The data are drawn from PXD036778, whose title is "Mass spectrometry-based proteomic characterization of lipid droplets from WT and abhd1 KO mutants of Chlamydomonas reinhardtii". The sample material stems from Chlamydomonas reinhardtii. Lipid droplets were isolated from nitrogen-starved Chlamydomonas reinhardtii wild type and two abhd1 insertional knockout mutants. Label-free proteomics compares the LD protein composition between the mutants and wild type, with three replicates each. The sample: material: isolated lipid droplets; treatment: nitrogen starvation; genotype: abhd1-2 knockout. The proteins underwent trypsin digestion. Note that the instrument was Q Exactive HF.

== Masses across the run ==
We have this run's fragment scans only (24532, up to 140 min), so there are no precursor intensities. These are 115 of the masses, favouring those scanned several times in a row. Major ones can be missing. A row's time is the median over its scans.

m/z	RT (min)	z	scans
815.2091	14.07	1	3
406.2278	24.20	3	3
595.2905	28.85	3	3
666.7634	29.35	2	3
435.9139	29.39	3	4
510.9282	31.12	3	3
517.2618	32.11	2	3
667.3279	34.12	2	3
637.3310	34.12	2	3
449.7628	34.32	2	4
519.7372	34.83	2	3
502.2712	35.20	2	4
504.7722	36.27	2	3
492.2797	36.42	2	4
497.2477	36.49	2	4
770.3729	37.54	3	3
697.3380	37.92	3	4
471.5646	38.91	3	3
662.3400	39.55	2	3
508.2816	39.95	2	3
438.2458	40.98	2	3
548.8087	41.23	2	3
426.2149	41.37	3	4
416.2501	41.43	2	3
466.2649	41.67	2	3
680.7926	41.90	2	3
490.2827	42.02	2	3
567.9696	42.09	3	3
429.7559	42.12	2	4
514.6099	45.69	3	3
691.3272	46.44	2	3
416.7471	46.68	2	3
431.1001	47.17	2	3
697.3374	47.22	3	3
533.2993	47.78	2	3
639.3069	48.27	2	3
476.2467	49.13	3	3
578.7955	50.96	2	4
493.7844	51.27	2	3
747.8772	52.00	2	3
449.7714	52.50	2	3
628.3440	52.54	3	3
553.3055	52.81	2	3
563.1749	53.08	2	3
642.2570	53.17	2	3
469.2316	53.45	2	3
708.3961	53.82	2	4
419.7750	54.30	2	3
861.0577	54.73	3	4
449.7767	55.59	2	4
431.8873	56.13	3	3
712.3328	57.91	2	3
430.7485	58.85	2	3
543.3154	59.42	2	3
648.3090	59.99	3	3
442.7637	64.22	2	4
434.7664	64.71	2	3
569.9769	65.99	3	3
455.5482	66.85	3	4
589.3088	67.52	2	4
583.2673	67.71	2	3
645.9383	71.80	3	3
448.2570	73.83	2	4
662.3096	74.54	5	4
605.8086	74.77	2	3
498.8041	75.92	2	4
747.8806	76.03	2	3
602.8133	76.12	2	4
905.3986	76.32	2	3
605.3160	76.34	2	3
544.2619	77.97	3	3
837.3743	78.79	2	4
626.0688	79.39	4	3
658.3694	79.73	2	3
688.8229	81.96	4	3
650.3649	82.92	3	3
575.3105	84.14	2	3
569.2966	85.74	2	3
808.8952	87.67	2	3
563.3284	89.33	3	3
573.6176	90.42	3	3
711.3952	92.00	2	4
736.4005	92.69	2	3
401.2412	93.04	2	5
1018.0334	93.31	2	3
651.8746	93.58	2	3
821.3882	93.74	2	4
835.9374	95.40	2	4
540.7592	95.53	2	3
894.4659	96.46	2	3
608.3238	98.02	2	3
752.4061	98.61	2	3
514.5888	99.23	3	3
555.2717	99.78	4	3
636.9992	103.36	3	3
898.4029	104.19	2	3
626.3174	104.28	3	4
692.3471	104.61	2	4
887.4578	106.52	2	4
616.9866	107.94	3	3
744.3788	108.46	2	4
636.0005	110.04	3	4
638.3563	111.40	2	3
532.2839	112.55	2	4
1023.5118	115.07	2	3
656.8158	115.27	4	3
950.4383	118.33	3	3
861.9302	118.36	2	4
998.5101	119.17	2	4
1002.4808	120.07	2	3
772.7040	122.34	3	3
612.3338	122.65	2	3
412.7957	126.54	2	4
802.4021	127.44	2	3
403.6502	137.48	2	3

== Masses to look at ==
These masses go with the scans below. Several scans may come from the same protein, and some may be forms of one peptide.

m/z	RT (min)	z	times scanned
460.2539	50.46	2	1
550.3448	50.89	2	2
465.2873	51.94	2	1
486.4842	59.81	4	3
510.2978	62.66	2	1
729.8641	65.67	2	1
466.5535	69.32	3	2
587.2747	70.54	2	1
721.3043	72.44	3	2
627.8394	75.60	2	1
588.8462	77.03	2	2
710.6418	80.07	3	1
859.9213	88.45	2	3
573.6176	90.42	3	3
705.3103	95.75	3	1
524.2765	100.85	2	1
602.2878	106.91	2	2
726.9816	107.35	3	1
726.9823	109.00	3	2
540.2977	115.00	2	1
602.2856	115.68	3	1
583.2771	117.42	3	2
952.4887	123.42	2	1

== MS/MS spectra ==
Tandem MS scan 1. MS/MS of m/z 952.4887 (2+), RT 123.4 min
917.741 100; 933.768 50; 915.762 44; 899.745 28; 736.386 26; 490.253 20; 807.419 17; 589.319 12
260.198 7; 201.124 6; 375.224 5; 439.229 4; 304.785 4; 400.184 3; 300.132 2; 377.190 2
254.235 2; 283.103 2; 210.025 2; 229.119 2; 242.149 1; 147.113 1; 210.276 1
Proposed sequence: DLNGQLQQTVAFVN[Deamidated]DLK - 99%
From: Uncharacterized protein (CHLRE_09g398700v5, A0A2K3DCZ6)
Fragment matches:
917.741 100 (?); 933.768 50 (?); 915.762 44 (?); 899.745 28 (?); 736.386 26 (y6); 490.253 20 (y4); 807.419 17 (y7); 589.319 12 (y5)
260.198 7 (y2); 201.124 6 (a2); 375.224 5 (y3); 439.229 4 (?); 304.785 4 (?); 400.184 3 (b4); 300.132 2 (int. NGQ); 377.190 2 (?)
254.235 2 (?); 283.103 2 (?); 210.025 2 (?); 229.119 2 (b2); 242.149 1 (?); 147.113 1 (y1); 210.276 1 (?)

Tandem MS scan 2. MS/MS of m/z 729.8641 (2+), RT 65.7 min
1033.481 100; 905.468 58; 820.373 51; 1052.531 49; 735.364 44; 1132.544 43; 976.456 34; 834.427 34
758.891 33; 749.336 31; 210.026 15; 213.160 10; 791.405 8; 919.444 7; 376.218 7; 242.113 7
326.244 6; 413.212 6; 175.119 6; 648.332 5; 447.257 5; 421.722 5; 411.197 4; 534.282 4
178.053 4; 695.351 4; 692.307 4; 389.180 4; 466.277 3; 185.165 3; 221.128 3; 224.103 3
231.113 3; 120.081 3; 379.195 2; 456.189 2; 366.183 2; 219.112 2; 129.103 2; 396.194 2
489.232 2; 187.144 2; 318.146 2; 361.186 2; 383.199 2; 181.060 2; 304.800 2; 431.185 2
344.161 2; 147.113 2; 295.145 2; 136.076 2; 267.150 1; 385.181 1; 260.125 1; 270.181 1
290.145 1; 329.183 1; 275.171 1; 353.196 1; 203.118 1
Proposed sequence: ASTFFAVSNSATQK - 99%
From: Uncharacterized protein (CHLRE_09g398700v5, A0A2K3DCZ6)
Fragment matches:
1033.481 100 (?); 905.468 58 (y9); 820.373 51 (?); 1052.531 49 (y10); 735.364 44 (y7); 1132.544 43 (?); 976.456 34 (?); 834.427 34 (y8)
758.891 33 (?); 749.336 31 (?); 210.026 15 (?); 213.160 10 (?); 791.405 8 (?); 919.444 7 (?); 376.218 7 (y3); 242.113 7 (b3-H2O)
326.244 6 (?); 413.212 6 (?); 175.119 6 (?); 648.332 5 (y6); 447.257 5 (y4); 421.722 5 (?); 411.197 4 (?); 534.282 4 (y5)
178.053 4 (?); 695.351 4 (?); 692.307 4 (?); 389.180 4 (b4-H2O); 466.277 3 (?); 185.165 3 (?); 221.128 3 (?); 224.103 3 (?)
231.113 3 (?); 120.081 3 (immonium F); 379.195 2 (?); 456.189 2 (?); 366.183 2 (int. FFA); 219.112 2 (?); 129.103 2 (y1-H2O); 396.194 2 (int. TFF)
489.232 2 (?); 187.144 2 (?); 318.146 2 (?); 361.186 2 (?); 383.199 2 (?); 181.060 2 (?); 304.800 2 (?); 431.185 2 (?)
344.161 2 (?); 147.113 2 (y1); 295.145 2 (?); 136.076 2 (?); 267.150 1 (?); 385.181 1 (?); 260.125 1 (b3); 270.181 1 (?)
290.145 1 (?); 329.183 1 (?); 275.171 1 (y2); 353.196 1 (?); 203.118 1 (?)

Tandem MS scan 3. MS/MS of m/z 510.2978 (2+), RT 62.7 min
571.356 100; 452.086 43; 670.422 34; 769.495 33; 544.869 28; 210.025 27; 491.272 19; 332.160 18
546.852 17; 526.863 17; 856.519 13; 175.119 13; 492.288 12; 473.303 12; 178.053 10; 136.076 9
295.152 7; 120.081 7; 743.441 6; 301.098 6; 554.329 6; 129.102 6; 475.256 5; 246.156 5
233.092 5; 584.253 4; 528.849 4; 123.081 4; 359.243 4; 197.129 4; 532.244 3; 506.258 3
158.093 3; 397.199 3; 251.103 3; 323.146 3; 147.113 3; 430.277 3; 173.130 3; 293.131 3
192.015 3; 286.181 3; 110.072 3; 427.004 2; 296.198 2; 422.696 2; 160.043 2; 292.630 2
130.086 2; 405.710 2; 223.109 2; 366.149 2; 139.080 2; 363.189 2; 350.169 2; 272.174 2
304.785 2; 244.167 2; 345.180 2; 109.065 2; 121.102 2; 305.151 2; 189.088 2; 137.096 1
Proposed sequence: YSVVPVVTR - 99%
From: Cytochrome P450 (CHLRE_05g234100v5, A0A2K3DRX5)
Fragment matches:
571.356 100 (y5); 452.086 43 (?); 670.422 34 (y6); 769.495 33 (y7); 544.869 28 (?); 210.025 27 (?); 491.272 19 (?); 332.160 18 (b3-H2O)
546.852 17 (?); 526.863 17 (?); 856.519 13 (y8); 175.119 13 (y1); 492.288 12 (?); 473.303 12 (?); 178.053 10 (?); 136.076 9 (immonium Y)
295.152 7 (?); 120.081 7 (?); 743.441 6 (?); 301.098 6 (?); 554.329 6 (y5-NH3); 129.102 6 (?); 475.256 5 (?); 246.156 5 (?)
233.092 5 (b2-H2O); 584.253 4 (?); 528.849 4 (?); 123.081 4 (?); 359.243 4 (?); 197.129 4 (int. VP); 532.244 3 (?); 506.258 3 (?)
158.093 3 (y1-NH3); 397.199 3 (?); 251.103 3 (b2); 323.146 3 (?); 147.113 3 (?); 430.277 3 (?); 173.130 3 (?); 293.131 3 (?)
192.015 3 (?); 286.181 3 (y5++); 110.072 3 (?); 427.004 2 (?); 296.198 2 (int. VVP); 422.696 2 (?); 160.043 2 (?); 292.630 2 (?)
130.086 2 (?); 405.710 2 (?); 223.109 2 (a2); 366.149 2 (?); 139.080 2 (?); 363.189 2 (?); 350.169 2 (b3); 272.174 2 (?)
304.785 2 (?); 244.167 2 (?); 345.180 2 (?); 109.065 2 (?); 121.102 2 (?); 305.151 2 (?); 189.088 2 (?); 137.096 1 (?)

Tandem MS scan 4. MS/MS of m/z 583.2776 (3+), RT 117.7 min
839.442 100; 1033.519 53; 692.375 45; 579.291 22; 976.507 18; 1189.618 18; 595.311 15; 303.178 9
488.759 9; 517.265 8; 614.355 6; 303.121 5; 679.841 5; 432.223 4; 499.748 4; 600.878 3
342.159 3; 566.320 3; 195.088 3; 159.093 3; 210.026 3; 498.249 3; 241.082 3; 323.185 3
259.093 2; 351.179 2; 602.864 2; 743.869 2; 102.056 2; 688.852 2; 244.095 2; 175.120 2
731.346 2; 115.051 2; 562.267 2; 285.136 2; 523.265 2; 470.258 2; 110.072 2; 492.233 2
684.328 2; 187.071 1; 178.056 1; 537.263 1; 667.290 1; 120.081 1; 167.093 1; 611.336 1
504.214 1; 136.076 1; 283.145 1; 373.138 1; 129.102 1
Proposed sequence: GGEEWGVGHFLFEQR - 99%
From: Uncharacterized protein (CHLRE_09g398700v5, A0A2K3DCZ6)
Fragment matches:
839.442 100 (y6); 1033.519 53 (y8); 692.375 45 (y5); 579.291 22 (y4); 976.507 18 (y7); 1189.618 18 (y10); 595.311 15 (y10++); 303.178 9 (y2)
488.759 9 (y7++); 517.265 8 (y8++); 614.355 6 (?); 303.121 5 (?); 679.841 5 (y11-NH3++); 432.223 4 (y3); 499.748 4 (?); 600.878 3 (?)
342.159 3 (int. GHF); 566.320 3 (?); 195.088 3 (int. GH); 159.093 3 (immonium W); 210.026 3 (?); 498.249 3 (?); 241.082 3 (int. EE-H2O); 323.185 3 (?)
259.093 2 (int. EE); 351.179 2 (int. GVGH); 602.864 2 (?); 743.869 2 (y12-H2O++); 102.056 2 (immonium E); 688.852 2 (?); 244.095 2 (b3); 175.120 2 (y1)
731.346 2 (?); 115.051 2 (b2); 562.267 2 (y4-NH3); 285.136 2 (int. HF); 523.265 2 (?); 470.258 2 (?); 110.072 2 (immonium H); 492.233 2 (?)
684.328 2 (?); 187.071 1 (int. GE); 178.056 1 (?); 537.263 1 (?); 667.290 1 (?); 120.081 1 (immonium F); 167.093 1 (int. GH-CO); 611.336 1 (?)
504.214 1 (?); 136.076 1 (?); 283.145 1 (?); 373.138 1 (b4); 129.102 1 (?)

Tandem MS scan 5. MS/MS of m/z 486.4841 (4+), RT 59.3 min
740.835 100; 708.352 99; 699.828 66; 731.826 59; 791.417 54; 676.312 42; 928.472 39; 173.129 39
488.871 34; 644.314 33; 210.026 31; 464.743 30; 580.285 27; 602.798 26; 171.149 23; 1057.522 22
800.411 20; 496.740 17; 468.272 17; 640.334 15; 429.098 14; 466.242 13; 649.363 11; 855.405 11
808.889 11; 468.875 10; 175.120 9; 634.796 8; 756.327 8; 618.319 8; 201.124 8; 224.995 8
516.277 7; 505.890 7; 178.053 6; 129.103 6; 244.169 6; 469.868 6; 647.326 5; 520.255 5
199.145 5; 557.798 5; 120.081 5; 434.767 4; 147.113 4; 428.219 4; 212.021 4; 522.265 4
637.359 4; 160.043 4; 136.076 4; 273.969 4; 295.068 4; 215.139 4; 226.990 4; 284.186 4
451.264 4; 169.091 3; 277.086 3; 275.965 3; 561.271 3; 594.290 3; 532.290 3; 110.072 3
Proposed sequence: VVSIEM[Oxidation]FEHM[Oxidation]KNYQR - 90%
From: Uncharacterized protein (CHLRE_09g398700v5, A0A2K3DCZ6)
Fragment matches:
740.835 100 (?); 708.352 99 (?); 699.828 66 (?); 731.826 59 (?); 791.417 54 (y6-CH4SO); 676.312 42 (?); 928.472 39 (y7-CH4SO); 173.129 39 (?)
488.871 34 (?); 644.314 33 (?); 210.026 31 (?); 464.743 30 (y7-CH4SO++); 580.285 27 (y4); 602.798 26 (y9-CH4SO++); 171.149 23 (a2); 1057.522 22 (y8-CH4SO)
800.411 20 (?); 496.740 17 (y7++); 468.272 17 (?); 640.334 15 (?); 429.098 14 (?); 466.242 13 (y3); 649.363 11 (?); 855.405 11 (y6)
808.889 11 (?); 468.875 10 (?); 175.120 9 (y1); 634.796 8 (y9++); 756.327 8 (?); 618.319 8 (?); 201.124 8 (?); 224.995 8 (?)
516.277 7 (?); 505.890 7 (?); 178.053 6 (?); 129.103 6 (?); 244.169 6 (?); 469.868 6 (?); 647.326 5 (?); 520.255 5 (?)
199.145 5 (b2); 557.798 5 (?); 120.081 5 (immonium F); 434.767 4 (?); 147.113 4 (?); 428.219 4 (?); 212.021 4 (?); 522.265 4 (?)
637.359 4 (?); 160.043 4 (?); 136.076 4 (immonium Y); 273.969 4 (?); 295.068 4 (?); 215.139 4 (?); 226.990 4 (?); 284.186 4 (?)
451.264 4 (?); 169.091 3 (?); 277.086 3 (?); 275.965 3 (?); 561.271 3 (y8++); 594.290 3 (?); 532.290 3 (?); 110.072 3 (immonium H)

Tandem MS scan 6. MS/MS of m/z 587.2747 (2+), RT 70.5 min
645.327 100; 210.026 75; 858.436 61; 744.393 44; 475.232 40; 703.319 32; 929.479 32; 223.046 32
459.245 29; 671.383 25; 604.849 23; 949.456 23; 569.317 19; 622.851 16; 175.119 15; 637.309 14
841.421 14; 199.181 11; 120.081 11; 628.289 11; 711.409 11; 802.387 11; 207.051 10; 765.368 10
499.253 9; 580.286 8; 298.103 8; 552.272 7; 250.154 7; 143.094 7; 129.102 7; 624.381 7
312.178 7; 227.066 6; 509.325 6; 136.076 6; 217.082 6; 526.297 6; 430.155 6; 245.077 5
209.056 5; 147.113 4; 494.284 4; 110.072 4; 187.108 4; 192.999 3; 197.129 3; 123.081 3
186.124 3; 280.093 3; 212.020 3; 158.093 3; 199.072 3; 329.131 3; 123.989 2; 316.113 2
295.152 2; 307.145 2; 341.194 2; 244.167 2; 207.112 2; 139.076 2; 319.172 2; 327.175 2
Proposed sequence: [Acetyl]-DSANVWFHR - 85%
From: Uncharacterized protein (CHLRE_09g398700v5, A0A2K3DCZ6)
Fragment matches:
645.327 100 (y4); 210.026 75 (?); 858.436 61 (y6); 744.393 44 (y5); 475.232 40 (?); 703.319 32 (?); 929.479 32 (y7); 223.046 32 (?)
459.245 29 (y3); 671.383 25 (?); 604.849 23 (?); 949.456 23 (?); 569.317 19 (?); 622.851 16 (?); 175.119 15 (y1); 637.309 14 (?)
841.421 14 (?); 199.181 11 (?); 120.081 11 (immonium F); 628.289 11 (?); 711.409 11 (?); 802.387 11 (?); 207.051 10 (?); 765.368 10 (?)
499.253 9 (?); 580.286 8 (?); 298.103 8 (b3-H2O); 552.272 7 (?); 250.154 7 (?); 143.094 7 (?); 129.102 7 (?); 624.381 7 (?)
312.178 7 (y2); 227.066 6 (b2-H2O); 509.325 6 (?); 136.076 6 (?); 217.082 6 (a2); 526.297 6 (?); 430.155 6 (b4); 245.077 5 (b2)
209.056 5 (?); 147.113 4 (?); 494.284 4 (?); 110.072 4 (immonium H); 187.108 4 (?); 192.999 3 (?); 197.129 3 (?); 123.081 3 (?)
186.124 3 (?); 280.093 3 (?); 212.020 3 (?); 158.093 3 (y1-NH3); 199.072 3 (?); 329.131 3 (?); 123.989 2 (?); 316.113 2 (b3)
295.152 2 (y2-NH3); 307.145 2 (?); 341.194 2 (?); 244.167 2 (?); 207.112 2 (?); 139.076 2 (?); 319.172 2 (?); 327.175 2 (?)

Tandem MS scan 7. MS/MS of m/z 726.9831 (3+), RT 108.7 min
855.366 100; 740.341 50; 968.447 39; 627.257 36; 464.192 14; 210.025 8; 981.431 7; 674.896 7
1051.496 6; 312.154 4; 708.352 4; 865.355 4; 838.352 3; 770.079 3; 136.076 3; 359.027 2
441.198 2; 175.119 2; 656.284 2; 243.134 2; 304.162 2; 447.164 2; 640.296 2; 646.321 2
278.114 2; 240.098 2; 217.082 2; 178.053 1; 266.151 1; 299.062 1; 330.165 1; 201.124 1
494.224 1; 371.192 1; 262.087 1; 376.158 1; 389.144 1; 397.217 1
Proposed sequence: ESLEQAEYNM[Oxidation]LDLYC[Carbamidomethyl]ER - 99%
From: Uncharacterized protein (CHLRE_09g398700v5, A0A2K3DCZ6)
Fragment matches:
855.366 100 (y6); 740.341 50 (y5); 968.447 39 (y7); 627.257 36 (y4); 464.192 14 (y3); 210.025 8 (?); 981.431 7 (?); 674.896 7 (?)
1051.496 6 (?); 312.154 4 (b3-H2O); 708.352 4 (?); 865.355 4 (?); 838.352 3 (?); 770.079 3 (?); 136.076 3 (immonium Y); 359.027 2 (?)
441.198 2 (b4-H2O); 175.119 2 (y1); 656.284 2 (?); 243.134 2 (int. LE); 304.162 2 (y2); 447.164 2 (y3-NH3); 640.296 2 (b6-H2O); 646.321 2 (?)
278.114 2 (int. YN); 240.098 2 (?); 217.082 2 (b2); 178.053 1 (?); 266.151 1 (?); 299.062 1 (?); 330.165 1 (b3); 201.124 1 (int. SL)
494.224 1 (?); 371.192 1 (int. LEQ); 262.087 1 (int. NM[Oxidation]); 376.158 1 (?); 389.144 1 (?); 397.217 1 (?)

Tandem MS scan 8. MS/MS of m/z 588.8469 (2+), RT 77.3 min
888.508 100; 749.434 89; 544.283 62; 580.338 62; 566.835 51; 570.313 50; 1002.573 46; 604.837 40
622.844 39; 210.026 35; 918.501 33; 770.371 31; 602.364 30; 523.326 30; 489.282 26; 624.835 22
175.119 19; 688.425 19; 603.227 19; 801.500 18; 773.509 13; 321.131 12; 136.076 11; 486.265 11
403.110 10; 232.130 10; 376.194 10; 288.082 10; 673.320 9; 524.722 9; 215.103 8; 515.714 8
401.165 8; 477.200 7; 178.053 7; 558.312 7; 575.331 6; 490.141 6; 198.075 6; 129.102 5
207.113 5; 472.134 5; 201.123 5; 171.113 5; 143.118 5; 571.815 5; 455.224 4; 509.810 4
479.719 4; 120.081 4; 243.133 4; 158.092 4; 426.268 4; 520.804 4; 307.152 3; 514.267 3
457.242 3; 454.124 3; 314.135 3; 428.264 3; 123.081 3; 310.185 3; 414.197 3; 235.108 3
Proposed sequence: TGIRFLLSNR - 99%
From: Uncharacterized protein (CHLRE_09g398700v5, A0A2K3DCZ6)
Fragment matches:
888.508 100 (y7-NH3); 749.434 89 (y6); 544.283 62 (?); 580.338 62 (prec-NH3++); 566.835 51 (?); 570.313 50 (?); 1002.573 46 (b9); 604.837 40 (?)
622.844 39 (?); 210.026 35 (?); 918.501 33 (?); 770.371 31 (?); 602.364 30 (y5); 523.326 30 (?); 489.282 26 (y4); 624.835 22 (?)
175.119 19 (y1); 688.425 19 (b6); 603.227 19 (?); 801.500 18 (b7); 773.509 13 (a7); 321.131 12 (?); 136.076 11 (?); 486.265 11 (?)
403.110 10 (?); 232.130 10 (?); 376.194 10 (y3); 288.082 10 (?); 673.320 9 (?); 524.722 9 (?); 215.103 8 (?); 515.714 8 (?)
401.165 8 (?); 477.200 7 (?); 178.053 7 (?); 558.312 7 (b5-NH3); 575.331 6 (b5); 490.141 6 (?); 198.075 6 (?); 129.102 5 (?)
207.113 5 (?); 472.134 5 (?); 201.123 5 (int. LS); 171.113 5 (int. GI); 143.118 5 (int. GI-CO); 571.815 5 (?); 455.224 4 (?); 509.810 4 (y8++)
479.719 4 (?); 120.081 4 (immonium F); 243.133 4 (?); 158.092 4 (y1-NH3); 426.268 4 (?); 520.804 4 (?); 307.152 3 (?); 514.267 3 (?)
457.242 3 (?); 454.124 3 (?); 314.135 3 (?); 428.264 3 (b4); 123.081 3 (?); 310.185 3 (?); 414.197 3 (?); 235.108 3 (?)

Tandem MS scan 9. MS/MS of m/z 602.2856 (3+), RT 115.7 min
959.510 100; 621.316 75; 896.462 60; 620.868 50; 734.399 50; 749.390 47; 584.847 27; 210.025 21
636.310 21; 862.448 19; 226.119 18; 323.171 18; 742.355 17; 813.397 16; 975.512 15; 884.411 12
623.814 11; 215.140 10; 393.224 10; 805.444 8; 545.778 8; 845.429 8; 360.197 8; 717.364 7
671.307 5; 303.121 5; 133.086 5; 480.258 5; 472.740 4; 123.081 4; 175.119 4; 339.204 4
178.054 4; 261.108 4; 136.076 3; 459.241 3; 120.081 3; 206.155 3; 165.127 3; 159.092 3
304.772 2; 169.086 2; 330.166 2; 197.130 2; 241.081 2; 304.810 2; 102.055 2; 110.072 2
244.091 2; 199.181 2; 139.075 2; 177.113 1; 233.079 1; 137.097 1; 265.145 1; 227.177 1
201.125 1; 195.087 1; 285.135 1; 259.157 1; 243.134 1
Against scan 4, the neutral mass is about 57.02 Da heavier. The peaks in common include scan 4's b3. Shifted by that mass, divided by the ion's charge: scan 4's y2 to 360.197 (y3 here), y4 to 636.310 (y5 here), y5 to 749.390 (y6 here), y6 to 896.462 (y7 here), y8++ to 545.778 (y9++ here).
Proposed sequence: GGEEWGVGHFLFEQRG - 90%
From: Uncharacterized protein (CHLRE_09g398700v5, A0A2K3DCZ6)
Fragment matches:
959.510 100 (?); 621.316 75 (?); 896.462 60 (y7); 620.868 50 (?); 734.399 50 (?); 749.390 47 (y6); 584.847 27 (?); 210.025 21 (?)
636.310 21 (y5); 862.448 19 (?); 226.119 18 (?); 323.171 18 (?); 742.355 17 (?); 813.397 16 (?); 975.512 15 (?); 884.411 12 (?)
623.814 11 (y11++); 215.140 10 (?); 393.224 10 (?); 805.444 8 (?); 545.778 8 (y9++); 845.429 8 (?); 360.197 8 (y3); 717.364 7 (?)
671.307 5 (?); 303.121 5 (?); 133.086 5 (?); 480.258 5 (?); 472.740 4 (?); 123.081 4 (?); 175.119 4 (?); 339.204 4 (?)
178.054 4 (?); 261.108 4 (?); 136.076 3 (?); 459.241 3 (?); 120.081 3 (immonium F); 206.155 3 (?); 165.127 3 (?); 159.092 3 (immonium W)
304.772 2 (?); 169.086 2 (?); 330.166 2 (?); 197.130 2 (?); 241.081 2 (?); 304.810 2 (?); 102.055 2 (immonium E); 110.072 2 (immonium H)
244.091 2 (b3); 199.181 2 (?); 139.075 2 (?); 177.113 1 (?); 233.079 1 (?); 137.097 1 (?); 265.145 1 (?); 227.177 1 (?)
201.125 1 (?); 195.087 1 (?); 285.135 1 (?); 259.157 1 (?); 243.134 1 (?)

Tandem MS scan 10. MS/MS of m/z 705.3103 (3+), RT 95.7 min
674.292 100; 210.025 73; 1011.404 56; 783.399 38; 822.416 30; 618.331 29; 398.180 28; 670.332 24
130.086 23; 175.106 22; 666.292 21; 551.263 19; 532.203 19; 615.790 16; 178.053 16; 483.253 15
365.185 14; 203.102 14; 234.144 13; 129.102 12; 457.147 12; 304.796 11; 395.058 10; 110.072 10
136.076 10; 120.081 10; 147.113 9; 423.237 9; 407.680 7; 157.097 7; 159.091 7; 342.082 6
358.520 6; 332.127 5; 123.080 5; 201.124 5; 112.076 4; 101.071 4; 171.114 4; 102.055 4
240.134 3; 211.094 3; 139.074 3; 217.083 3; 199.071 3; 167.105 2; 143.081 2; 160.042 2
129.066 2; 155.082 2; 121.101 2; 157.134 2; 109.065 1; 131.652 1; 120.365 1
Proposed sequence: TTPYHFEVQSEEDWMSK - 90%
From: Uncharacterized protein (CHLRE_09g398700v5, A0A2K3DCZ6)
Fragment matches:
674.292 100 (int. PYHFE); 210.025 73 (?); 1011.404 56 (y8); 783.399 38 (?); 822.416 30 (?); 618.331 29 (?); 398.180 28 (int. PYH); 670.332 24 (?)
130.086 23 (y1-NH3); 175.106 22 (a2); 666.292 21 (y5); 551.263 19 (y4); 532.203 19 (?); 615.790 16 (?); 178.053 16 (?); 483.253 15 (?)
365.185 14 (y3); 203.102 14 (b2); 234.144 13 (y2); 129.102 12 (y1-H2O); 457.147 12 (?); 304.796 11 (?); 395.058 10 (?); 110.072 10 (immonium H)
136.076 10 (immonium Y); 120.081 10 (immonium F); 147.113 9 (y1); 423.237 9 (?); 407.680 7 (?); 157.097 7 (?); 159.091 7 (immonium W); 342.082 6 (?)
358.520 6 (?); 332.127 5 (?); 123.080 5 (?); 201.124 5 (?); 112.076 4 (?); 101.071 4 (immonium Q); 171.114 4 (?); 102.055 4 (immonium E)
240.134 3 (?); 211.094 3 (?); 139.074 3 (?); 217.083 3 (?); 199.071 3 (?); 167.105 2 (?); 143.081 2 (?); 160.042 2 (?)
129.066 2 (?); 155.082 2 (?); 121.101 2 (?); 157.134 2 (?); 109.065 1 (?); 131.652 1 (?); 120.365 1 (?)

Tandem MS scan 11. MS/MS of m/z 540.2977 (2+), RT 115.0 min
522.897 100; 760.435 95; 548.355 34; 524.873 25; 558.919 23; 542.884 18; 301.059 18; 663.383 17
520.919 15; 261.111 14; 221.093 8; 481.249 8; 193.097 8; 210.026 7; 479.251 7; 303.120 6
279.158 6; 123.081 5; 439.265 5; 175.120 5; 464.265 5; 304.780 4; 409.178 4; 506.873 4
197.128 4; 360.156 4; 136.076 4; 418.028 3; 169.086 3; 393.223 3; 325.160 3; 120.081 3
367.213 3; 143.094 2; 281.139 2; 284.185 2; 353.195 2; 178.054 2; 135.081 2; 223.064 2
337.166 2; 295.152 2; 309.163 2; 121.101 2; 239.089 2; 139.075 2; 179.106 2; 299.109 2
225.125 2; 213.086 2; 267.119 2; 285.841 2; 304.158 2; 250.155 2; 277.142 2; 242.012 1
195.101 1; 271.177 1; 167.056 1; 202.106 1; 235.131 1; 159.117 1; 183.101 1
Proposed sequence: GYVPDFILR - 99%
From: Uncharacterized protein (CHLRE_09g398700v5, A0A2K3DCZ6)
Fragment matches:
522.897 100 (?); 760.435 95 (y6); 548.355 34 (y4); 524.873 25 (?); 558.919 23 (?); 542.884 18 (?); 301.059 18 (?); 663.383 17 (y5)
520.919 15 (?); 261.111 14 (?); 221.093 8 (b2); 481.249 8 (?); 193.097 8 (a2); 210.026 7 (?); 479.251 7 (?); 303.120 6 (?)
279.158 6 (?); 123.081 5 (?); 439.265 5 (?); 175.120 5 (y1); 464.265 5 (?); 304.780 4 (?); 409.178 4 (?); 506.873 4 (?)
197.128 4 (?); 360.156 4 (int. PDF); 136.076 4 (immonium Y); 418.028 3 (?); 169.086 3 (?); 393.223 3 (?); 325.160 3 (?); 120.081 3 (immonium F)
367.213 3 (?); 143.094 2 (?); 281.139 2 (?); 284.185 2 (?); 353.195 2 (?); 178.054 2 (?); 135.081 2 (?); 223.064 2 (?)
337.166 2 (?); 295.152 2 (?); 309.163 2 (?); 121.101 2 (?); 239.089 2 (?); 139.075 2 (?); 179.106 2 (?); 299.109 2 (?)
225.125 2 (?); 213.086 2 (?); 267.119 2 (?); 285.841 2 (?); 304.158 2 (?); 250.155 2 (?); 277.142 2 (?); 242.012 1 (?)
195.101 1 (?); 271.177 1 (y2-NH3); 167.056 1 (?); 202.106 1 (?); 235.131 1 (?); 159.117 1 (?); 183.101 1 (?)

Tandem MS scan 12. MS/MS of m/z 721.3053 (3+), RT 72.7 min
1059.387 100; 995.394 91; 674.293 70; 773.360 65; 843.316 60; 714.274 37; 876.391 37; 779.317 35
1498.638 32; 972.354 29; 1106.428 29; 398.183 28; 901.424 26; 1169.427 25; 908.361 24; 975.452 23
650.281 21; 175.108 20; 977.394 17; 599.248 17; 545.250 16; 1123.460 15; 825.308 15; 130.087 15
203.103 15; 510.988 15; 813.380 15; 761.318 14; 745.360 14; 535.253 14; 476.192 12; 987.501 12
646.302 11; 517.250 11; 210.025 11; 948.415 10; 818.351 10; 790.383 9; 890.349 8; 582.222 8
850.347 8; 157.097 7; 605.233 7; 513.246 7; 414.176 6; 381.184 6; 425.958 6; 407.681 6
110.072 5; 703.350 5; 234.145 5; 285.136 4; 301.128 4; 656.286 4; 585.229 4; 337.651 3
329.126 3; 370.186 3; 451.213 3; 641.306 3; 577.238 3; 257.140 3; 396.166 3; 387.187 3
Relative to scan 10, the neutral mass is about 47.98 Da heavier. Recurring here: that scan's b2 and y2. Shifted by that mass: that scan's y4 to 599.248, y5 to 714.274, y8 to 1059.387.
Proposed sequence: TTPYHFEVQSEEDW[Dioxidation]M[Oxidation]SK - 90%
From: Uncharacterized protein (CHLRE_09g398700v5, A0A2K3DCZ6)
Fragment matches:
1059.387 100 (y8); 995.394 91 (y8-CH4SO); 674.293 70 (int. PYHFE); 773.360 65 (int. PYHFEV); 843.316 60 (y6); 714.274 37 (y5); 876.391 37 (b7); 779.317 35 (y6-CH4SO)
1498.638 32 (y12-CH4SO); 972.354 29 (y7); 1106.428 29 (?); 398.183 28 (int. PYH); 901.424 26 (?); 1169.427 25 (y9-H2O); 908.361 24 (y7-CH4SO); 975.452 23 (b8)
650.281 21 (y5-CH4SO); 175.108 20 (a2); 977.394 17 (?); 599.248 17 (y4); 545.250 16 (int. PYHF); 1123.460 15 (?); 825.308 15 (y6-H2O); 130.087 15 (y1-NH3)
203.103 15 (b2); 510.988 15 (?); 813.380 15 (?); 761.318 14 (?); 745.360 14 (?); 535.253 14 (y4-CH4SO); 476.192 12 (?); 987.501 12 (?)
646.302 11 (?); 517.250 11 (?); 210.025 11 (?); 948.415 10 (?); 818.351 10 (y13-CH4SO++); 790.383 9 (?); 890.349 8 (?); 582.222 8 (y4-NH3)
850.347 8 (y13++); 157.097 7 (?); 605.233 7 (?); 513.246 7 (int. HFEV); 414.176 6 (int. HFE); 381.184 6 (y3); 425.958 6 (?); 407.681 6 (?)
110.072 5 (immonium H); 703.350 5 (?); 234.145 5 (y2); 285.136 4 (?); 301.128 4 (?); 656.286 4 (?); 585.229 4 (y9-H2O++); 337.651 3 (?)
329.126 3 (?); 370.186 3 (?); 451.213 3 (?); 641.306 3 (?); 577.238 3 (int. YHFE); 257.140 3 (?); 396.166 3 (int. HFE-H2O); 387.187 3 (?)

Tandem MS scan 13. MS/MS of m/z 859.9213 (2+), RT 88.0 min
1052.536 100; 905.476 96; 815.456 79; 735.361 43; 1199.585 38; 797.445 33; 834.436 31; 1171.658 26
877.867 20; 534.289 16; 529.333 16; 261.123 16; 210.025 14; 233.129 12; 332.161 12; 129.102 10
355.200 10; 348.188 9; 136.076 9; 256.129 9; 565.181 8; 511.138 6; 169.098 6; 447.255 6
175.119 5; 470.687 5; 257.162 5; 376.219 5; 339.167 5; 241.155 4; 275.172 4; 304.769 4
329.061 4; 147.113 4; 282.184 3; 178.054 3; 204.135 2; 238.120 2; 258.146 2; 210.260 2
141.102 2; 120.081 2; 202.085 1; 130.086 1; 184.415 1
Relative to scan 2, the neutral mass is about 260.11 Da heavier. Recurring here: scan 2's y2, y3, y4, y5, y7, y8, y9 and y10.
Proposed sequence: YPASTFFAVSNSATQK - 99%
From: Uncharacterized protein (CHLRE_09g398700v5, A0A2K3DCZ6)
Fragment matches:
1052.536 100 (y10); 905.476 96 (y9); 815.456 79 (?); 735.361 43 (y7); 1199.585 38 (?); 797.445 33 (?); 834.436 31 (y8); 1171.658 26 (?)
877.867 20 (?); 534.289 16 (y5); 529.333 16 (?); 261.123 16 (b2); 210.025 14 (?); 233.129 12 (a2); 332.161 12 (b3); 129.102 10 (y1-H2O)
355.200 10 (?); 348.188 9 (?); 136.076 9 (immonium Y); 256.129 9 (int. PAS); 565.181 8 (?); 511.138 6 (?); 169.098 6 (int. PA); 447.255 6 (y4)
175.119 5 (?); 470.687 5 (?); 257.162 5 (y2-H2O); 376.219 5 (y3); 339.167 5 (?); 241.155 4 (?); 275.172 4 (y2); 304.769 4 (?)
329.061 4 (?); 147.113 4 (y1); 282.184 3 (?); 178.054 3 (?); 204.135 2 (?); 238.120 2 (int. PAS-H2O); 258.146 2 (y2-NH3); 210.260 2 (?)
141.102 2 (int. PA-CO); 120.081 2 (immonium F); 202.085 1 (?); 130.086 1 (y1-NH3); 184.415 1 (?)

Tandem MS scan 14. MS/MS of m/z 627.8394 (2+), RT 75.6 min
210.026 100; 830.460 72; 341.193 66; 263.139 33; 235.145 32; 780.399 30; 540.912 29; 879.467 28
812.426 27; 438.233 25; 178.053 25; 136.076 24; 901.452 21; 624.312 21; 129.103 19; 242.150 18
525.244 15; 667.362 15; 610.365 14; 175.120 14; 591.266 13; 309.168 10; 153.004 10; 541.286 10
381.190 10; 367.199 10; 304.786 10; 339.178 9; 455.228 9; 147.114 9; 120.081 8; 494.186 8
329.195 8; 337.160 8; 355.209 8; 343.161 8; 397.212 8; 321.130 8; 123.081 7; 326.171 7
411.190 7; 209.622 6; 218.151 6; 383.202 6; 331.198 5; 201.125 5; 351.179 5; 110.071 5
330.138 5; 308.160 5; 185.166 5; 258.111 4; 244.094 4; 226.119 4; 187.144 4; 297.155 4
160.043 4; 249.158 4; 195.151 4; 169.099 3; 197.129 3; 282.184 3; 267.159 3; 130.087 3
Proposed sequence: VYIVGDAVAYGK - 99%
From: Uncharacterized protein (CHLRE_05g232752v5, A0A2K3DRW2)
Fragment matches:
210.026 100 (?); 830.460 72 (?); 341.193 66 (?); 263.139 33 (b2); 235.145 32 (a2); 780.399 30 (y8); 540.912 29 (?); 879.467 28 (y9)
812.426 27 (?); 438.233 25 (y4); 178.053 25 (?); 136.076 24 (immonium Y); 901.452 21 (?); 624.312 21 (?); 129.103 19 (y1-H2O); 242.150 18 (int. AVA)
525.244 15 (?); 667.362 15 (?); 610.365 14 (?); 175.120 14 (?); 591.266 13 (?); 309.168 10 (?); 153.004 10 (?); 541.286 10 (?)
381.190 10 (?); 367.199 10 (y3); 304.786 10 (?); 339.178 9 (?); 455.228 9 (?); 147.114 9 (y1); 120.081 8 (?); 494.186 8 (?)
329.195 8 (?); 337.160 8 (?); 355.209 8 (?); 343.161 8 (int. VGDA); 397.212 8 (?); 321.130 8 (?); 123.081 7 (?); 326.171 7 (?)
411.190 7 (?); 209.622 6 (?); 218.151 6 (?); 383.202 6 (?); 331.198 5 (?); 201.125 5 (?); 351.179 5 (?); 110.071 5 (?)
330.138 5 (?); 308.160 5 (?); 185.166 5 (?); 258.111 4 (?); 244.094 4 (int. GDA); 226.119 4 (?); 187.144 4 (?); 297.155 4 (?)
160.043 4 (?); 249.158 4 (?); 195.151 4 (?); 169.099 3 (?); 197.129 3 (?); 282.184 3 (?); 267.159 3 (?); 130.087 3 (y1-NH3)

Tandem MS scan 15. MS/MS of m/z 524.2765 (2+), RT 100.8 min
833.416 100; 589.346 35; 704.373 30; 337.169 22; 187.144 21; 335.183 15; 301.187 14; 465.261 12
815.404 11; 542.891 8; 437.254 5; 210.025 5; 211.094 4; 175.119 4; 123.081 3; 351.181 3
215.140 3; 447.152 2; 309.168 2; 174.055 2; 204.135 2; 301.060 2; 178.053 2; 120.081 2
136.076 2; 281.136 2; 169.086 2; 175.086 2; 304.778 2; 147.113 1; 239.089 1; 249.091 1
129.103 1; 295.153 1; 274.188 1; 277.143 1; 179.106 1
Proposed sequence: TLEDW[Oxidation]LVR - 75%
From: Uncharacterized protein (CHLRE_09g398700v5, A0A2K3DCZ6), if the peptide is right
Fragment matches:
833.416 100 (y6); 589.346 35 (y4); 704.373 30 (y5); 337.169 22 (?); 187.144 21 (a2); 335.183 15 (?); 301.187 14 (?); 465.261 12 (?)
815.404 11 (y6-H2O); 542.891 8 (?); 437.254 5 (?); 210.025 5 (?); 211.094 4 (?); 175.119 4 (y1); 123.081 3 (?); 351.181 3 (?)
215.140 3 (b2); 447.152 2 (int. EDW[Oxidation]); 309.168 2 (?); 174.055 2 (?); 204.135 2 (?); 301.060 2 (?); 178.053 2 (?); 120.081 2 (?)
136.076 2 (?); 281.136 2 (?); 169.086 2 (?); 175.086 2 (?); 304.778 2 (?); 147.113 1 (?); 239.089 1 (?); 249.091 1 (?)
129.103 1 (?); 295.153 1 (?); 274.188 1 (y2); 277.143 1 (?); 179.106 1 (?)

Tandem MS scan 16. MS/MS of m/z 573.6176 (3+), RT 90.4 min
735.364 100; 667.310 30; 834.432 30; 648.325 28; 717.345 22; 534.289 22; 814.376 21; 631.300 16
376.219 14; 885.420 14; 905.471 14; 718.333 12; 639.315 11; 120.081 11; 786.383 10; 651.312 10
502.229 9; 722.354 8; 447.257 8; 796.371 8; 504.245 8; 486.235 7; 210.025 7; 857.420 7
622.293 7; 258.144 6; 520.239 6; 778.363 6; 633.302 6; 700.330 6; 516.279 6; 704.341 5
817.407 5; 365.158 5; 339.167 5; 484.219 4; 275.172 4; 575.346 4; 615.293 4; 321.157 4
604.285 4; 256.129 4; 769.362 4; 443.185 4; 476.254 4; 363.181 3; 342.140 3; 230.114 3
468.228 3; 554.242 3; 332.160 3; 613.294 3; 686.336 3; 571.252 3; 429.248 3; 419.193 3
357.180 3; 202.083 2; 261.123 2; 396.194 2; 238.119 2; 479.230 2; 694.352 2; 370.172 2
Same neutral mass as scan 13, at another charge, but 2 min later. Recurring here: that scan's b3, y2, y3, y4, y5, y7, y8 and y9.
Proposed sequence: YPASTFFAVSNSATQK - 99%
From: Uncharacterized protein (CHLRE_09g398700v5, A0A2K3DCZ6)
Fragment matches:
735.364 100 (y7); 667.310 30 (b6); 834.432 30 (y8); 648.325 28 (y6); 717.345 22 (?); 534.289 22 (y5); 814.376 21 (b7); 631.300 16 (y6-NH3)
376.219 14 (y3); 885.420 14 (b8); 905.471 14 (y9); 718.333 12 (y7-NH3); 639.315 11 (a6); 120.081 11 (immonium F); 786.383 10 (a7); 651.312 10 (int. PASTFF)
502.229 9 (b5-H2O); 722.354 8 (?); 447.257 8 (y4); 796.371 8 (b7-H2O); 504.245 8 (int. PASTF); 486.235 7 (?); 210.025 7 (?); 857.420 7 (a8)
622.293 7 (?); 258.144 6 (y2-NH3); 520.239 6 (b5); 778.363 6 (?); 633.302 6 (?); 700.330 6 (?); 516.279 6 (y5-H2O); 704.341 5 (?)
817.407 5 (y8-NH3); 365.158 5 (?); 339.167 5 (?); 484.219 4 (?); 275.172 4 (y2); 575.346 4 (?); 615.293 4 (?); 321.157 4 (?)
604.285 4 (?); 256.129 4 (int. PAS); 769.362 4 (?); 443.185 4 (?); 476.254 4 (?); 363.181 3 (?); 342.140 3 (?); 230.114 3 (int. TQ)
468.228 3 (?); 554.242 3 (?); 332.160 3 (b3); 613.294 3 (?); 686.336 3 (?); 571.252 3 (?); 429.248 3 (y4-H2O); 419.193 3 (b4)
357.180 3 (int. PAST); 202.083 2 (int. SN); 261.123 2 (b2); 396.194 2 (int. TFF); 238.119 2 (int. PAS-H2O); 479.230 2 (?); 694.352 2 (y13++); 370.172 2 (?)

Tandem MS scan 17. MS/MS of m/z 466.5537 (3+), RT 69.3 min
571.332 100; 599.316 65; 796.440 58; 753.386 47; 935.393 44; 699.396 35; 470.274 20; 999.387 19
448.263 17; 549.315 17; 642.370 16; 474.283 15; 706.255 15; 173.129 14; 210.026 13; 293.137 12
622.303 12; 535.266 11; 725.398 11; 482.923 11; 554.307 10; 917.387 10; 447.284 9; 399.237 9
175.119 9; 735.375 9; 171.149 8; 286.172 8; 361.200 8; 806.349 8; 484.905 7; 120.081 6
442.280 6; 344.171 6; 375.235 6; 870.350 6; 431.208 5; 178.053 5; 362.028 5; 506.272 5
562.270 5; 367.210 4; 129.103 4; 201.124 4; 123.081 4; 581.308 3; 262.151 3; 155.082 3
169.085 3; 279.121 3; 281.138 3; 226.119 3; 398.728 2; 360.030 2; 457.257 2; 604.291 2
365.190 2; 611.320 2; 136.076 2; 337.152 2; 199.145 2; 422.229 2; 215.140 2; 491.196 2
Proposed sequence: VVSIEM[Dioxidation]FEHM[Oxidation]K - 25%
From: Uncharacterized protein (CHLRE_09g398700v5, A0A2K3DCZ6), if the peptide is right
Fragment matches:
571.332 100 (?); 599.316 65 (?); 796.440 58 (?); 753.386 47 (?); 935.393 44 (y7-CH4SO); 699.396 35 (?); 470.274 20 (?); 999.387 19 (y7)
448.263 17 (?); 549.315 17 (?); 642.370 16 (?); 474.283 15 (?); 706.255 15 (?); 173.129 14 (?); 210.026 13 (?); 293.137 12 (?)
622.303 12 (?); 535.266 11 (?); 725.398 11 (?); 482.923 11 (?); 554.307 10 (?); 917.387 10 (?); 447.284 9 (?); 399.237 9 (?)
175.119 9 (?); 735.375 9 (?); 171.149 8 (a2); 286.172 8 (b3); 361.200 8 (?); 806.349 8 (y6-CH4SO); 484.905 7 (?); 120.081 6 (immonium F)
442.280 6 (?); 344.171 6 (?); 375.235 6 (?); 870.350 6 (y6); 431.208 5 (y3); 178.053 5 (?); 362.028 5 (?); 506.272 5 (?)
562.270 5 (?); 367.210 4 (y3-CH4SO); 129.103 4 (y1-H2O); 201.124 4 (?); 123.081 4 (?); 581.308 3 (?); 262.151 3 (?); 155.082 3 (?)
169.085 3 (?); 279.121 3 (?); 281.138 3 (?); 226.119 3 (?); 398.728 2 (?); 360.030 2 (?); 457.257 2 (?); 604.291 2 (?)
365.190 2 (?); 611.320 2 (?); 136.076 2 (?); 337.152 2 (?); 199.145 2 (b2); 422.229 2 (?); 215.140 2 (?); 491.196 2 (y7-H2O++)

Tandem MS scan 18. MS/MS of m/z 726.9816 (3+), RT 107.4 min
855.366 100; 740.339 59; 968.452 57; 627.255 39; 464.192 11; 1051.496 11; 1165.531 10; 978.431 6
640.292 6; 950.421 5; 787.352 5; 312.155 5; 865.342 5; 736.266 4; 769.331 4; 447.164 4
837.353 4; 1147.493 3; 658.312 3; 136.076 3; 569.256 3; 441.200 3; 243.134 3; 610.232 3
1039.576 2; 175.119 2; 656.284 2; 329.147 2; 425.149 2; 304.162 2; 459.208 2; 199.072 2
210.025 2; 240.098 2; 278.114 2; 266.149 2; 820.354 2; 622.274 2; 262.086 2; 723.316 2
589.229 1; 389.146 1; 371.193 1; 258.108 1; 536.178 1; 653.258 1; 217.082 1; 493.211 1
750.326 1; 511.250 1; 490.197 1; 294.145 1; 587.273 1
Same precursor as scan 7. Recurring here: that scan's b2, y1, y2, y3, y4, y5, y6 and y7.
Proposed sequence: ESLEQAEYNM[Oxidation]LDLYC[Carbamidomethyl]ER - 99%
From: Uncharacterized protein (CHLRE_09g398700v5, A0A2K3DCZ6)
Fragment matches:
855.366 100 (y6); 740.339 59 (y5); 968.452 57 (y7); 627.255 39 (y4); 464.192 11 (y3); 1051.496 11 (y8-CH4SO); 1165.531 10 (y9-CH4SO); 978.431 6 (?)
640.292 6 (b6-H2O); 950.421 5 (b8); 787.352 5 (b7); 312.155 5 (b3-H2O); 865.342 5 (?); 736.266 4 (?); 769.331 4 (b7-H2O); 447.164 4 (y3-NH3)
837.353 4 (y6-H2O); 1147.493 3 (b10-CH4SO); 658.312 3 (b6); 136.076 3 (immonium Y); 569.256 3 (b5-H2O); 441.200 3 (b4-H2O); 243.134 3 (int. LE); 610.232 3 (y4-NH3)
1039.576 2 (?); 175.119 2 (y1); 656.284 2 (?); 329.147 2 (int. EQA); 425.149 2 (int. YNM[Oxidation]); 304.162 2 (y2); 459.208 2 (b4); 199.072 2 (b2-H2O)
210.025 2 (?); 240.098 2 (int. EQ-H2O); 278.114 2 (int. YN); 266.149 2 (?); 820.354 2 (?); 622.274 2 (?); 262.086 2 (int. NM[Oxidation]); 723.316 2 (y5-NH3)
589.229 1 (?); 389.146 1 (?); 371.193 1 (int. LEQ); 258.108 1 (int. EQ); 536.178 1 (?); 653.258 1 (?); 217.082 1 (b2); 493.211 1 (?)
750.326 1 (?); 511.250 1 (?); 490.197 1 (int. NM[Oxidation]LD); 294.145 1 (?); 587.273 1 (b5)

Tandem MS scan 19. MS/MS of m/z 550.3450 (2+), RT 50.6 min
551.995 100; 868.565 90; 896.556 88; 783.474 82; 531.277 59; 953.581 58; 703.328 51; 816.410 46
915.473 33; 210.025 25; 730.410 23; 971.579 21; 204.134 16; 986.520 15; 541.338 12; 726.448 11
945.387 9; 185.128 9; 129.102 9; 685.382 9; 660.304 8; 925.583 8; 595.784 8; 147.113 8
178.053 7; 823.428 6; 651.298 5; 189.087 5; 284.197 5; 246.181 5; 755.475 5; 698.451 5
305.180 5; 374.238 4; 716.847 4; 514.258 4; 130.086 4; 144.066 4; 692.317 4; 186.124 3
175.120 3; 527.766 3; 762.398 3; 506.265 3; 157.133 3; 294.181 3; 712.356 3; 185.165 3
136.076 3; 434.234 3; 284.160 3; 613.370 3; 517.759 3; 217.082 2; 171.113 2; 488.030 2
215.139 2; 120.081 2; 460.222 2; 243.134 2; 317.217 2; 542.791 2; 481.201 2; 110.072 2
Proposed sequence: LIRETLGLGK - 99%
From: Uncharacterized protein (CHLRE_09g398700v5, A0A2K3DCZ6)
Fragment matches:
551.995 100 (?); 868.565 90 (a8); 896.556 88 (b8); 783.474 82 (b7); 531.277 59 (?); 953.581 58 (b9); 703.328 51 (?); 816.410 46 (?)
915.473 33 (?); 210.025 25 (?); 730.410 23 (?); 971.579 21 (?); 204.134 16 (y2); 986.520 15 (?); 541.338 12 (prec-H2O++); 726.448 11 (b6)
945.387 9 (?); 185.128 9 (?); 129.102 9 (y1-H2O); 685.382 9 (?); 660.304 8 (?); 925.583 8 (a9); 595.784 8 (?); 147.113 8 (y1)
178.053 7 (?); 823.428 6 (?); 651.298 5 (?); 189.087 5 (?); 284.197 5 (int. LGL); 246.181 5 (?); 755.475 5 (a7); 698.451 5 (a6)
305.180 5 (?); 374.238 4 (y4); 716.847 4 (?); 514.258 4 (?); 130.086 4 (y1-NH3); 144.066 4 (?); 692.317 4 (?); 186.124 3 (y2-H2O)
175.120 3 (?); 527.766 3 (?); 762.398 3 (?); 506.265 3 (?); 157.133 3 (?); 294.181 3 (?); 712.356 3 (?); 185.165 3 (?)
136.076 3 (?); 434.234 3 (?); 284.160 3 (?); 613.370 3 (b5); 517.759 3 (?); 217.082 2 (?); 171.113 2 (?); 488.030 2 (?)
215.139 2 (?); 120.081 2 (?); 460.222 2 (?); 243.134 2 (?); 317.217 2 (y3); 542.791 2 (?); 481.201 2 (?); 110.072 2 (?)

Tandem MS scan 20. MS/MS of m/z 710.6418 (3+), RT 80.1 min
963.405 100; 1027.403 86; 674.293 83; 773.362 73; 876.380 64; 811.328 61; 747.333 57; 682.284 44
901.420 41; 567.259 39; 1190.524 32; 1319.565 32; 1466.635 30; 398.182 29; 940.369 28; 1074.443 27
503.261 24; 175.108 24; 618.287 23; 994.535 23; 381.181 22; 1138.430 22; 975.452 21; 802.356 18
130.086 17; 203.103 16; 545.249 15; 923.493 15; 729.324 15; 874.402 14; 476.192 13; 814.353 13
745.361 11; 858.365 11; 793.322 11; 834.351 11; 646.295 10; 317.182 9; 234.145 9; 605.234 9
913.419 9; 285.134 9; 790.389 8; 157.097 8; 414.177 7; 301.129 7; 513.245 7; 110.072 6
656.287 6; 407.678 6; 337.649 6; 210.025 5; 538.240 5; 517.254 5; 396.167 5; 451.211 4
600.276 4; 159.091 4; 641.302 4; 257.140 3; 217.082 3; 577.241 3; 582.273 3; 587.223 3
Against scan 10, this peptide measures about 15.99 Da heavier. Recurring here: scan 10's b2 and y2. Shifted by that mass: scan 10's y3 to 381.181, y4 to 567.259, y5 to 682.284, y8 to 1027.403.
Proposed sequence: TTPYHFEVQSEEDWM[Oxidation]SK - 99%
From: Uncharacterized protein (CHLRE_09g398700v5, A0A2K3DCZ6)
Fragment matches:
963.405 100 (y8-CH4SO); 1027.403 86 (y8); 674.293 83 (int. PYHFE); 773.362 73 (int. PYHFEV); 876.380 64 (b7); 811.328 61 (y6); 747.333 57 (b6); 682.284 44 (y5)
901.420 41 (?); 567.259 39 (y4); 1190.524 32 (b10); 1319.565 32 (b11); 1466.635 30 (y12-CH4SO); 398.182 29 (int. PYH); 940.369 28 (y7); 1074.443 27 (?)
503.261 24 (y4-CH4SO); 175.108 24 (a2); 618.287 23 (y5-CH4SO); 994.535 23 (?); 381.181 22 (y3); 1138.430 22 (y9-NH3); 975.452 21 (b8); 802.356 18 (y13-CH4SO++)
130.086 17 (y1-NH3); 203.103 16 (b2); 545.249 15 (int. PYHF); 923.493 15 (?); 729.324 15 (b6-H2O); 874.402 14 (?); 476.192 13 (?); 814.353 13 (?)
745.361 11 (?); 858.365 11 (b7-H2O); 793.322 11 (y6-H2O); 834.351 11 (y13++); 646.295 10 (?); 317.182 9 (y3-CH4SO); 234.145 9 (y2); 605.234 9 (?)
913.419 9 (?); 285.134 9 (int. HF); 790.389 8 (?); 157.097 8 (?); 414.177 7 (int. HFE); 301.129 7 (int. YH); 513.245 7 (int. HFEV); 110.072 6 (immonium H)
656.287 6 (?); 407.678 6 (?); 337.649 6 (?); 210.025 5 (?); 538.240 5 (?); 517.254 5 (?); 396.167 5 (int. HFE-H2O); 451.211 4 (?)
600.276 4 (b5); 159.091 4 (immonium W); 641.302 4 (?); 257.140 3 (int. HF-CO); 217.082 3 (int. SE); 577.241 3 (int. YHFE); 582.273 3 (b5-H2O); 587.223 3 (?)

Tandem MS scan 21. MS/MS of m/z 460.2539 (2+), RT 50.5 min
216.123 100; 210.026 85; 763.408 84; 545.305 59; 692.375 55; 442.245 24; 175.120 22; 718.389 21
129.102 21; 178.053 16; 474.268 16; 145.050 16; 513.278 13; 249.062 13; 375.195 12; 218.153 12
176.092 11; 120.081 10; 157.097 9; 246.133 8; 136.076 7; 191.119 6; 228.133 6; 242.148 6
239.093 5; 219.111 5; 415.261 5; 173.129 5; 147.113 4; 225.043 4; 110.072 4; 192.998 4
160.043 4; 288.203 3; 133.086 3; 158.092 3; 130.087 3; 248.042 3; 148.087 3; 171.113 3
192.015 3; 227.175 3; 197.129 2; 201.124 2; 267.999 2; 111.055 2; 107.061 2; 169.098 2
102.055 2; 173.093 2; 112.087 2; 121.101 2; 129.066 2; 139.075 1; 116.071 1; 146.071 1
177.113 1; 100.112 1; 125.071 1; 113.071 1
Proposed sequence: GVAFAVAER - 99%
From: Tyrosine specific protein phosphatases domain-containing protein (CHLRE_01g018100v5, A0A2K3E628)
Fragment matches:
216.123 100 (?); 210.026 85 (?); 763.408 84 (y7); 545.305 59 (b6); 692.375 55 (y6); 442.245 24 (?); 175.120 22 (y1); 718.389 21 (?)
129.102 21 (a2); 178.053 16 (?); 474.268 16 (y4); 145.050 16 (?); 513.278 13 (?); 249.062 13 (?); 375.195 12 (b4); 218.153 12 (?)
176.092 11 (?); 120.081 10 (immonium F); 157.097 9 (b2); 246.133 8 (?); 136.076 7 (?); 191.119 6 (int. AF-CO); 228.133 6 (b3); 242.148 6 (int. AVA)
239.093 5 (?); 219.111 5 (int. AF); 415.261 5 (?); 173.129 5 (?); 147.113 4 (?); 225.043 4 (?); 110.072 4 (?); 192.998 4 (?)
160.043 4 (?); 288.203 3 (?); 133.086 3 (?); 158.092 3 (y1-NH3); 130.087 3 (?); 248.042 3 (?); 148.087 3 (?); 171.113 3 (int. VA)
192.015 3 (?); 227.175 3 (?); 197.129 2 (?); 201.124 2 (?); 267.999 2 (?); 111.055 2 (?); 107.061 2 (?); 169.098 2 (?)
102.055 2 (immonium E); 173.093 2 (?); 112.087 2 (immonium R-NH3); 121.101 2 (?); 129.066 2 (?); 139.075 1 (?); 116.071 1 (?); 146.071 1 (?)
177.113 1 (?); 100.112 1 (?); 125.071 1 (?); 113.071 1 (?)

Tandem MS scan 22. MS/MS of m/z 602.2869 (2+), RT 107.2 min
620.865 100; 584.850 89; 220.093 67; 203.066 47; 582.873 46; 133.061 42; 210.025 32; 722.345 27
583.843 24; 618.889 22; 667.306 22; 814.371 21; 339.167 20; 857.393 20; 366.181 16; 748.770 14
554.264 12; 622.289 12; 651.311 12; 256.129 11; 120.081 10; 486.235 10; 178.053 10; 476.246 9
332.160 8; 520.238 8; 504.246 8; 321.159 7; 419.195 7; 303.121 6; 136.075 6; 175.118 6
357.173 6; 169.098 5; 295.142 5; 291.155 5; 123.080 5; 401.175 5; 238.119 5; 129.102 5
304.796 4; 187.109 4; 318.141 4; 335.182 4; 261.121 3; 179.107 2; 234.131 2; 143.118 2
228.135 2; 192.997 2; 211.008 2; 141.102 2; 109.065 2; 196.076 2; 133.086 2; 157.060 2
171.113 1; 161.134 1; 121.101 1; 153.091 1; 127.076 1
Relative to scan 13, the neutral mass is about 515.27 Da lighter. The peaks in common include scan 13's b2 and b3. Shifted by that mass: that scan's y7 to 220.093 (y2 here).
Proposed sequence: YPASTFFAVSN - 99%
From: Uncharacterized protein (CHLRE_09g398700v5, A0A2K3DCZ6)
Fragment matches:
620.865 100 (?); 584.850 89 (?); 220.093 67 (y2); 203.066 47 (y2-NH3); 582.873 46 (?); 133.061 42 (y1); 210.025 32 (?); 722.345 27 (?)
583.843 24 (?); 618.889 22 (?); 667.306 22 (b6); 814.371 21 (b7); 339.167 20 (?); 857.393 20 (?); 366.181 16 (int. FFA); 748.770 14 (?)
554.264 12 (?); 622.289 12 (?); 651.311 12 (int. PASTFF); 256.129 11 (int. PAS); 120.081 10 (immonium F); 486.235 10 (?); 178.053 10 (?); 476.246 9 (?)
332.160 8 (b3); 520.238 8 (b5); 504.246 8 (int. PASTF); 321.159 7 (?); 419.195 7 (b4); 303.121 6 (?); 136.075 6 (immonium Y); 175.118 6 (?)
357.173 6 (int. PAST); 169.098 5 (?); 295.142 5 (?); 291.155 5 (?); 123.080 5 (?); 401.175 5 (b4-H2O); 238.119 5 (int. PAS-H2O); 129.102 5 (?)
304.796 4 (?); 187.109 4 (?); 318.141 4 (?); 335.182 4 (?); 261.121 3 (b2); 179.107 2 (?); 234.131 2 (?); 143.118 2 (?)
228.135 2 (?); 192.997 2 (?); 211.008 2 (?); 141.102 2 (?); 109.065 2 (?); 196.076 2 (?); 133.086 2 (?); 157.060 2 (?)
171.113 1 (?); 161.134 1 (?); 121.101 1 (?); 153.091 1 (?); 127.076 1 (?)

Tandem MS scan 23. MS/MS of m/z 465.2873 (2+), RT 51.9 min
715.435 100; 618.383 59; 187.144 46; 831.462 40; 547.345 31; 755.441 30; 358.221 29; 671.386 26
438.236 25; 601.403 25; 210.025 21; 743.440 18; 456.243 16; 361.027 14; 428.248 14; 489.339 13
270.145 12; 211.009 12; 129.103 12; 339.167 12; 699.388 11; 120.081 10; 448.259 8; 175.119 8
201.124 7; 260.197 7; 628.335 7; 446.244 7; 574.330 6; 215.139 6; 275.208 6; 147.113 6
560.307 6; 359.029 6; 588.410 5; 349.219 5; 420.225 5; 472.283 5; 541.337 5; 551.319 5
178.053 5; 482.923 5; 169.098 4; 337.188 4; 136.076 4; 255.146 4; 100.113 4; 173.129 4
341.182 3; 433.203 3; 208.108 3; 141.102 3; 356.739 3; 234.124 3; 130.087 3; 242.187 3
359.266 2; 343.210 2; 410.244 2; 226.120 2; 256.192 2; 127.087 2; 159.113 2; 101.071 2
Proposed sequence: TLPATSVLK - 99%
From: TLC domain-containing protein (CHLRE_09g401100v5, A0A2K3DCT3)
Fragment matches:
715.435 100 (y7); 618.383 59 (y6); 187.144 46 (a2); 831.462 40 (?); 547.345 31 (y5); 755.441 30 (?); 358.221 29 (y7++); 671.386 26 (?)
438.236 25 (?); 601.403 25 (?); 210.025 21 (?); 743.440 18 (?); 456.243 16 (int. PATSV); 361.027 14 (?); 428.248 14 (?); 489.339 13 (?)
270.145 12 (int. PAT); 211.009 12 (?); 129.103 12 (y1-H2O); 339.167 12 (?); 699.388 11 (?); 120.081 10 (?); 448.259 8 (?); 175.119 8 (?)
201.124 7 (?); 260.197 7 (y2); 628.335 7 (?); 446.244 7 (?); 574.330 6 (?); 215.139 6 (b2); 275.208 6 (?); 147.113 6 (y1)
560.307 6 (?); 359.029 6 (?); 588.410 5 (?); 349.219 5 (y7-H2O++); 420.225 5 (?); 472.283 5 (?); 541.337 5 (?); 551.319 5 (?)
178.053 5 (?); 482.923 5 (?); 169.098 4 (?); 337.188 4 (?); 136.076 4 (?); 255.146 4 (?); 100.113 4 (?); 173.129 4 (?)
341.182 3 (?); 433.203 3 (?); 208.108 3 (?); 141.102 3 (?); 356.739 3 (?); 234.124 3 (?); 130.087 3 (y1-NH3); 242.187 3 (y2-H2O)
359.266 2 (y3); 343.210 2 (?); 410.244 2 (?); 226.120 2 (?); 256.192 2 (?); 127.087 2 (?); 159.113 2 (?); 101.071 2 (?)

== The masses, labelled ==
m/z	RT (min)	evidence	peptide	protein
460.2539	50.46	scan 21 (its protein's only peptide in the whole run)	GVAFAVAER	Tyrosine specific protein phosphatases domain-containing protein (A0A2K3E628) (rests on one peptide)
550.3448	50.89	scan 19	LIRETLGLGK	Uncharacterized protein (A0A2K3DCZ6)
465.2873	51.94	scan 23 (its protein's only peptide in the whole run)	TLPATSVLK	TLC domain-containing protein (A0A2K3DCT3) (rests on one peptide)
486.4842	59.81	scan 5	VVSIEM[Oxidation]FEHM[Oxidation]KNYQR	Uncharacterized protein (A0A2K3DCZ6)
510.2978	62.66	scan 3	YSVVPVVTR	Cytochrome P450 (A0A2K3DRX5)
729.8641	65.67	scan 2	ASTFFAVSNSATQK	Uncharacterized protein (A0A2K3DCZ6)
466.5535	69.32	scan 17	VVSIEM[Dioxidation]FEHM[Oxidation]K (only a guess)	Uncharacterized protein (A0A2K3DCZ6), if the peptide is right
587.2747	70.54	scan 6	[Acetyl]-DSANVWFHR	Uncharacterized protein (A0A2K3DCZ6)
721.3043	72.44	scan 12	TTPYHFEVQSEEDW[Dioxidation]M[Oxidation]SK	Uncharacterized protein (A0A2K3DCZ6)
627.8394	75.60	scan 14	VYIVGDAVAYGK	Uncharacterized protein (A0A2K3DRW2)
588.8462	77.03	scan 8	TGIRFLLSNR	Uncharacterized protein (A0A2K3DCZ6)
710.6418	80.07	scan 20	TTPYHFEVQSEEDWM[Oxidation]SK	Uncharacterized protein (A0A2K3DCZ6)
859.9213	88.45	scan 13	YPASTFFAVSNSATQK	Uncharacterized protein (A0A2K3DCZ6)
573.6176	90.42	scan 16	YPASTFFAVSNSATQK	Uncharacterized protein (A0A2K3DCZ6)
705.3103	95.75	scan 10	TTPYHFEVQSEEDWMSK	Uncharacterized protein (A0A2K3DCZ6)
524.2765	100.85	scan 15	TLEDW[Oxidation]LVR (uncertain)	Uncharacterized protein (A0A2K3DCZ6), if the peptide is right
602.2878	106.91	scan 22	YPASTFFAVSN	Uncharacterized protein (A0A2K3DCZ6)
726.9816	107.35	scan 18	ESLEQAEYNM[Oxidation]LDLYC[Carbamidomethyl]ER	Uncharacterized protein (A0A2K3DCZ6)
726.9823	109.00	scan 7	ESLEQAEYNM[Oxidation]LDLYC[Carbamidomethyl]ER	Uncharacterized protein (A0A2K3DCZ6)
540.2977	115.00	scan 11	GYVPDFILR	Uncharacterized protein (A0A2K3DCZ6)
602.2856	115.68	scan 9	GGEEWGVGHFLFEQRG	Uncharacterized protein (A0A2K3DCZ6)
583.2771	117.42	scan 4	GGEEWGVGHFLFEQR	Uncharacterized protein (A0A2K3DCZ6)
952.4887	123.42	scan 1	DLNGQLQQTVAFVN[Deamidated]DLK	Uncharacterized protein (A0A2K3DCZ6)

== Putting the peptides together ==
- Scans 1, 2, 4, 5, 6, 7, 8, 9, 10, 11, 12, 13, 16, 18, 19, 20 and 22: 13 peptides of Uncharacterized protein (CHLRE_09g398700v5, A0A2K3DCZ6). These scans cover residues 8-17, 33-51, 58-74, 117-133, 160-175, 212-226, 250-266, 331-339 and 355-370 of its 370 residues. Scans 15 and 17 may belong here too.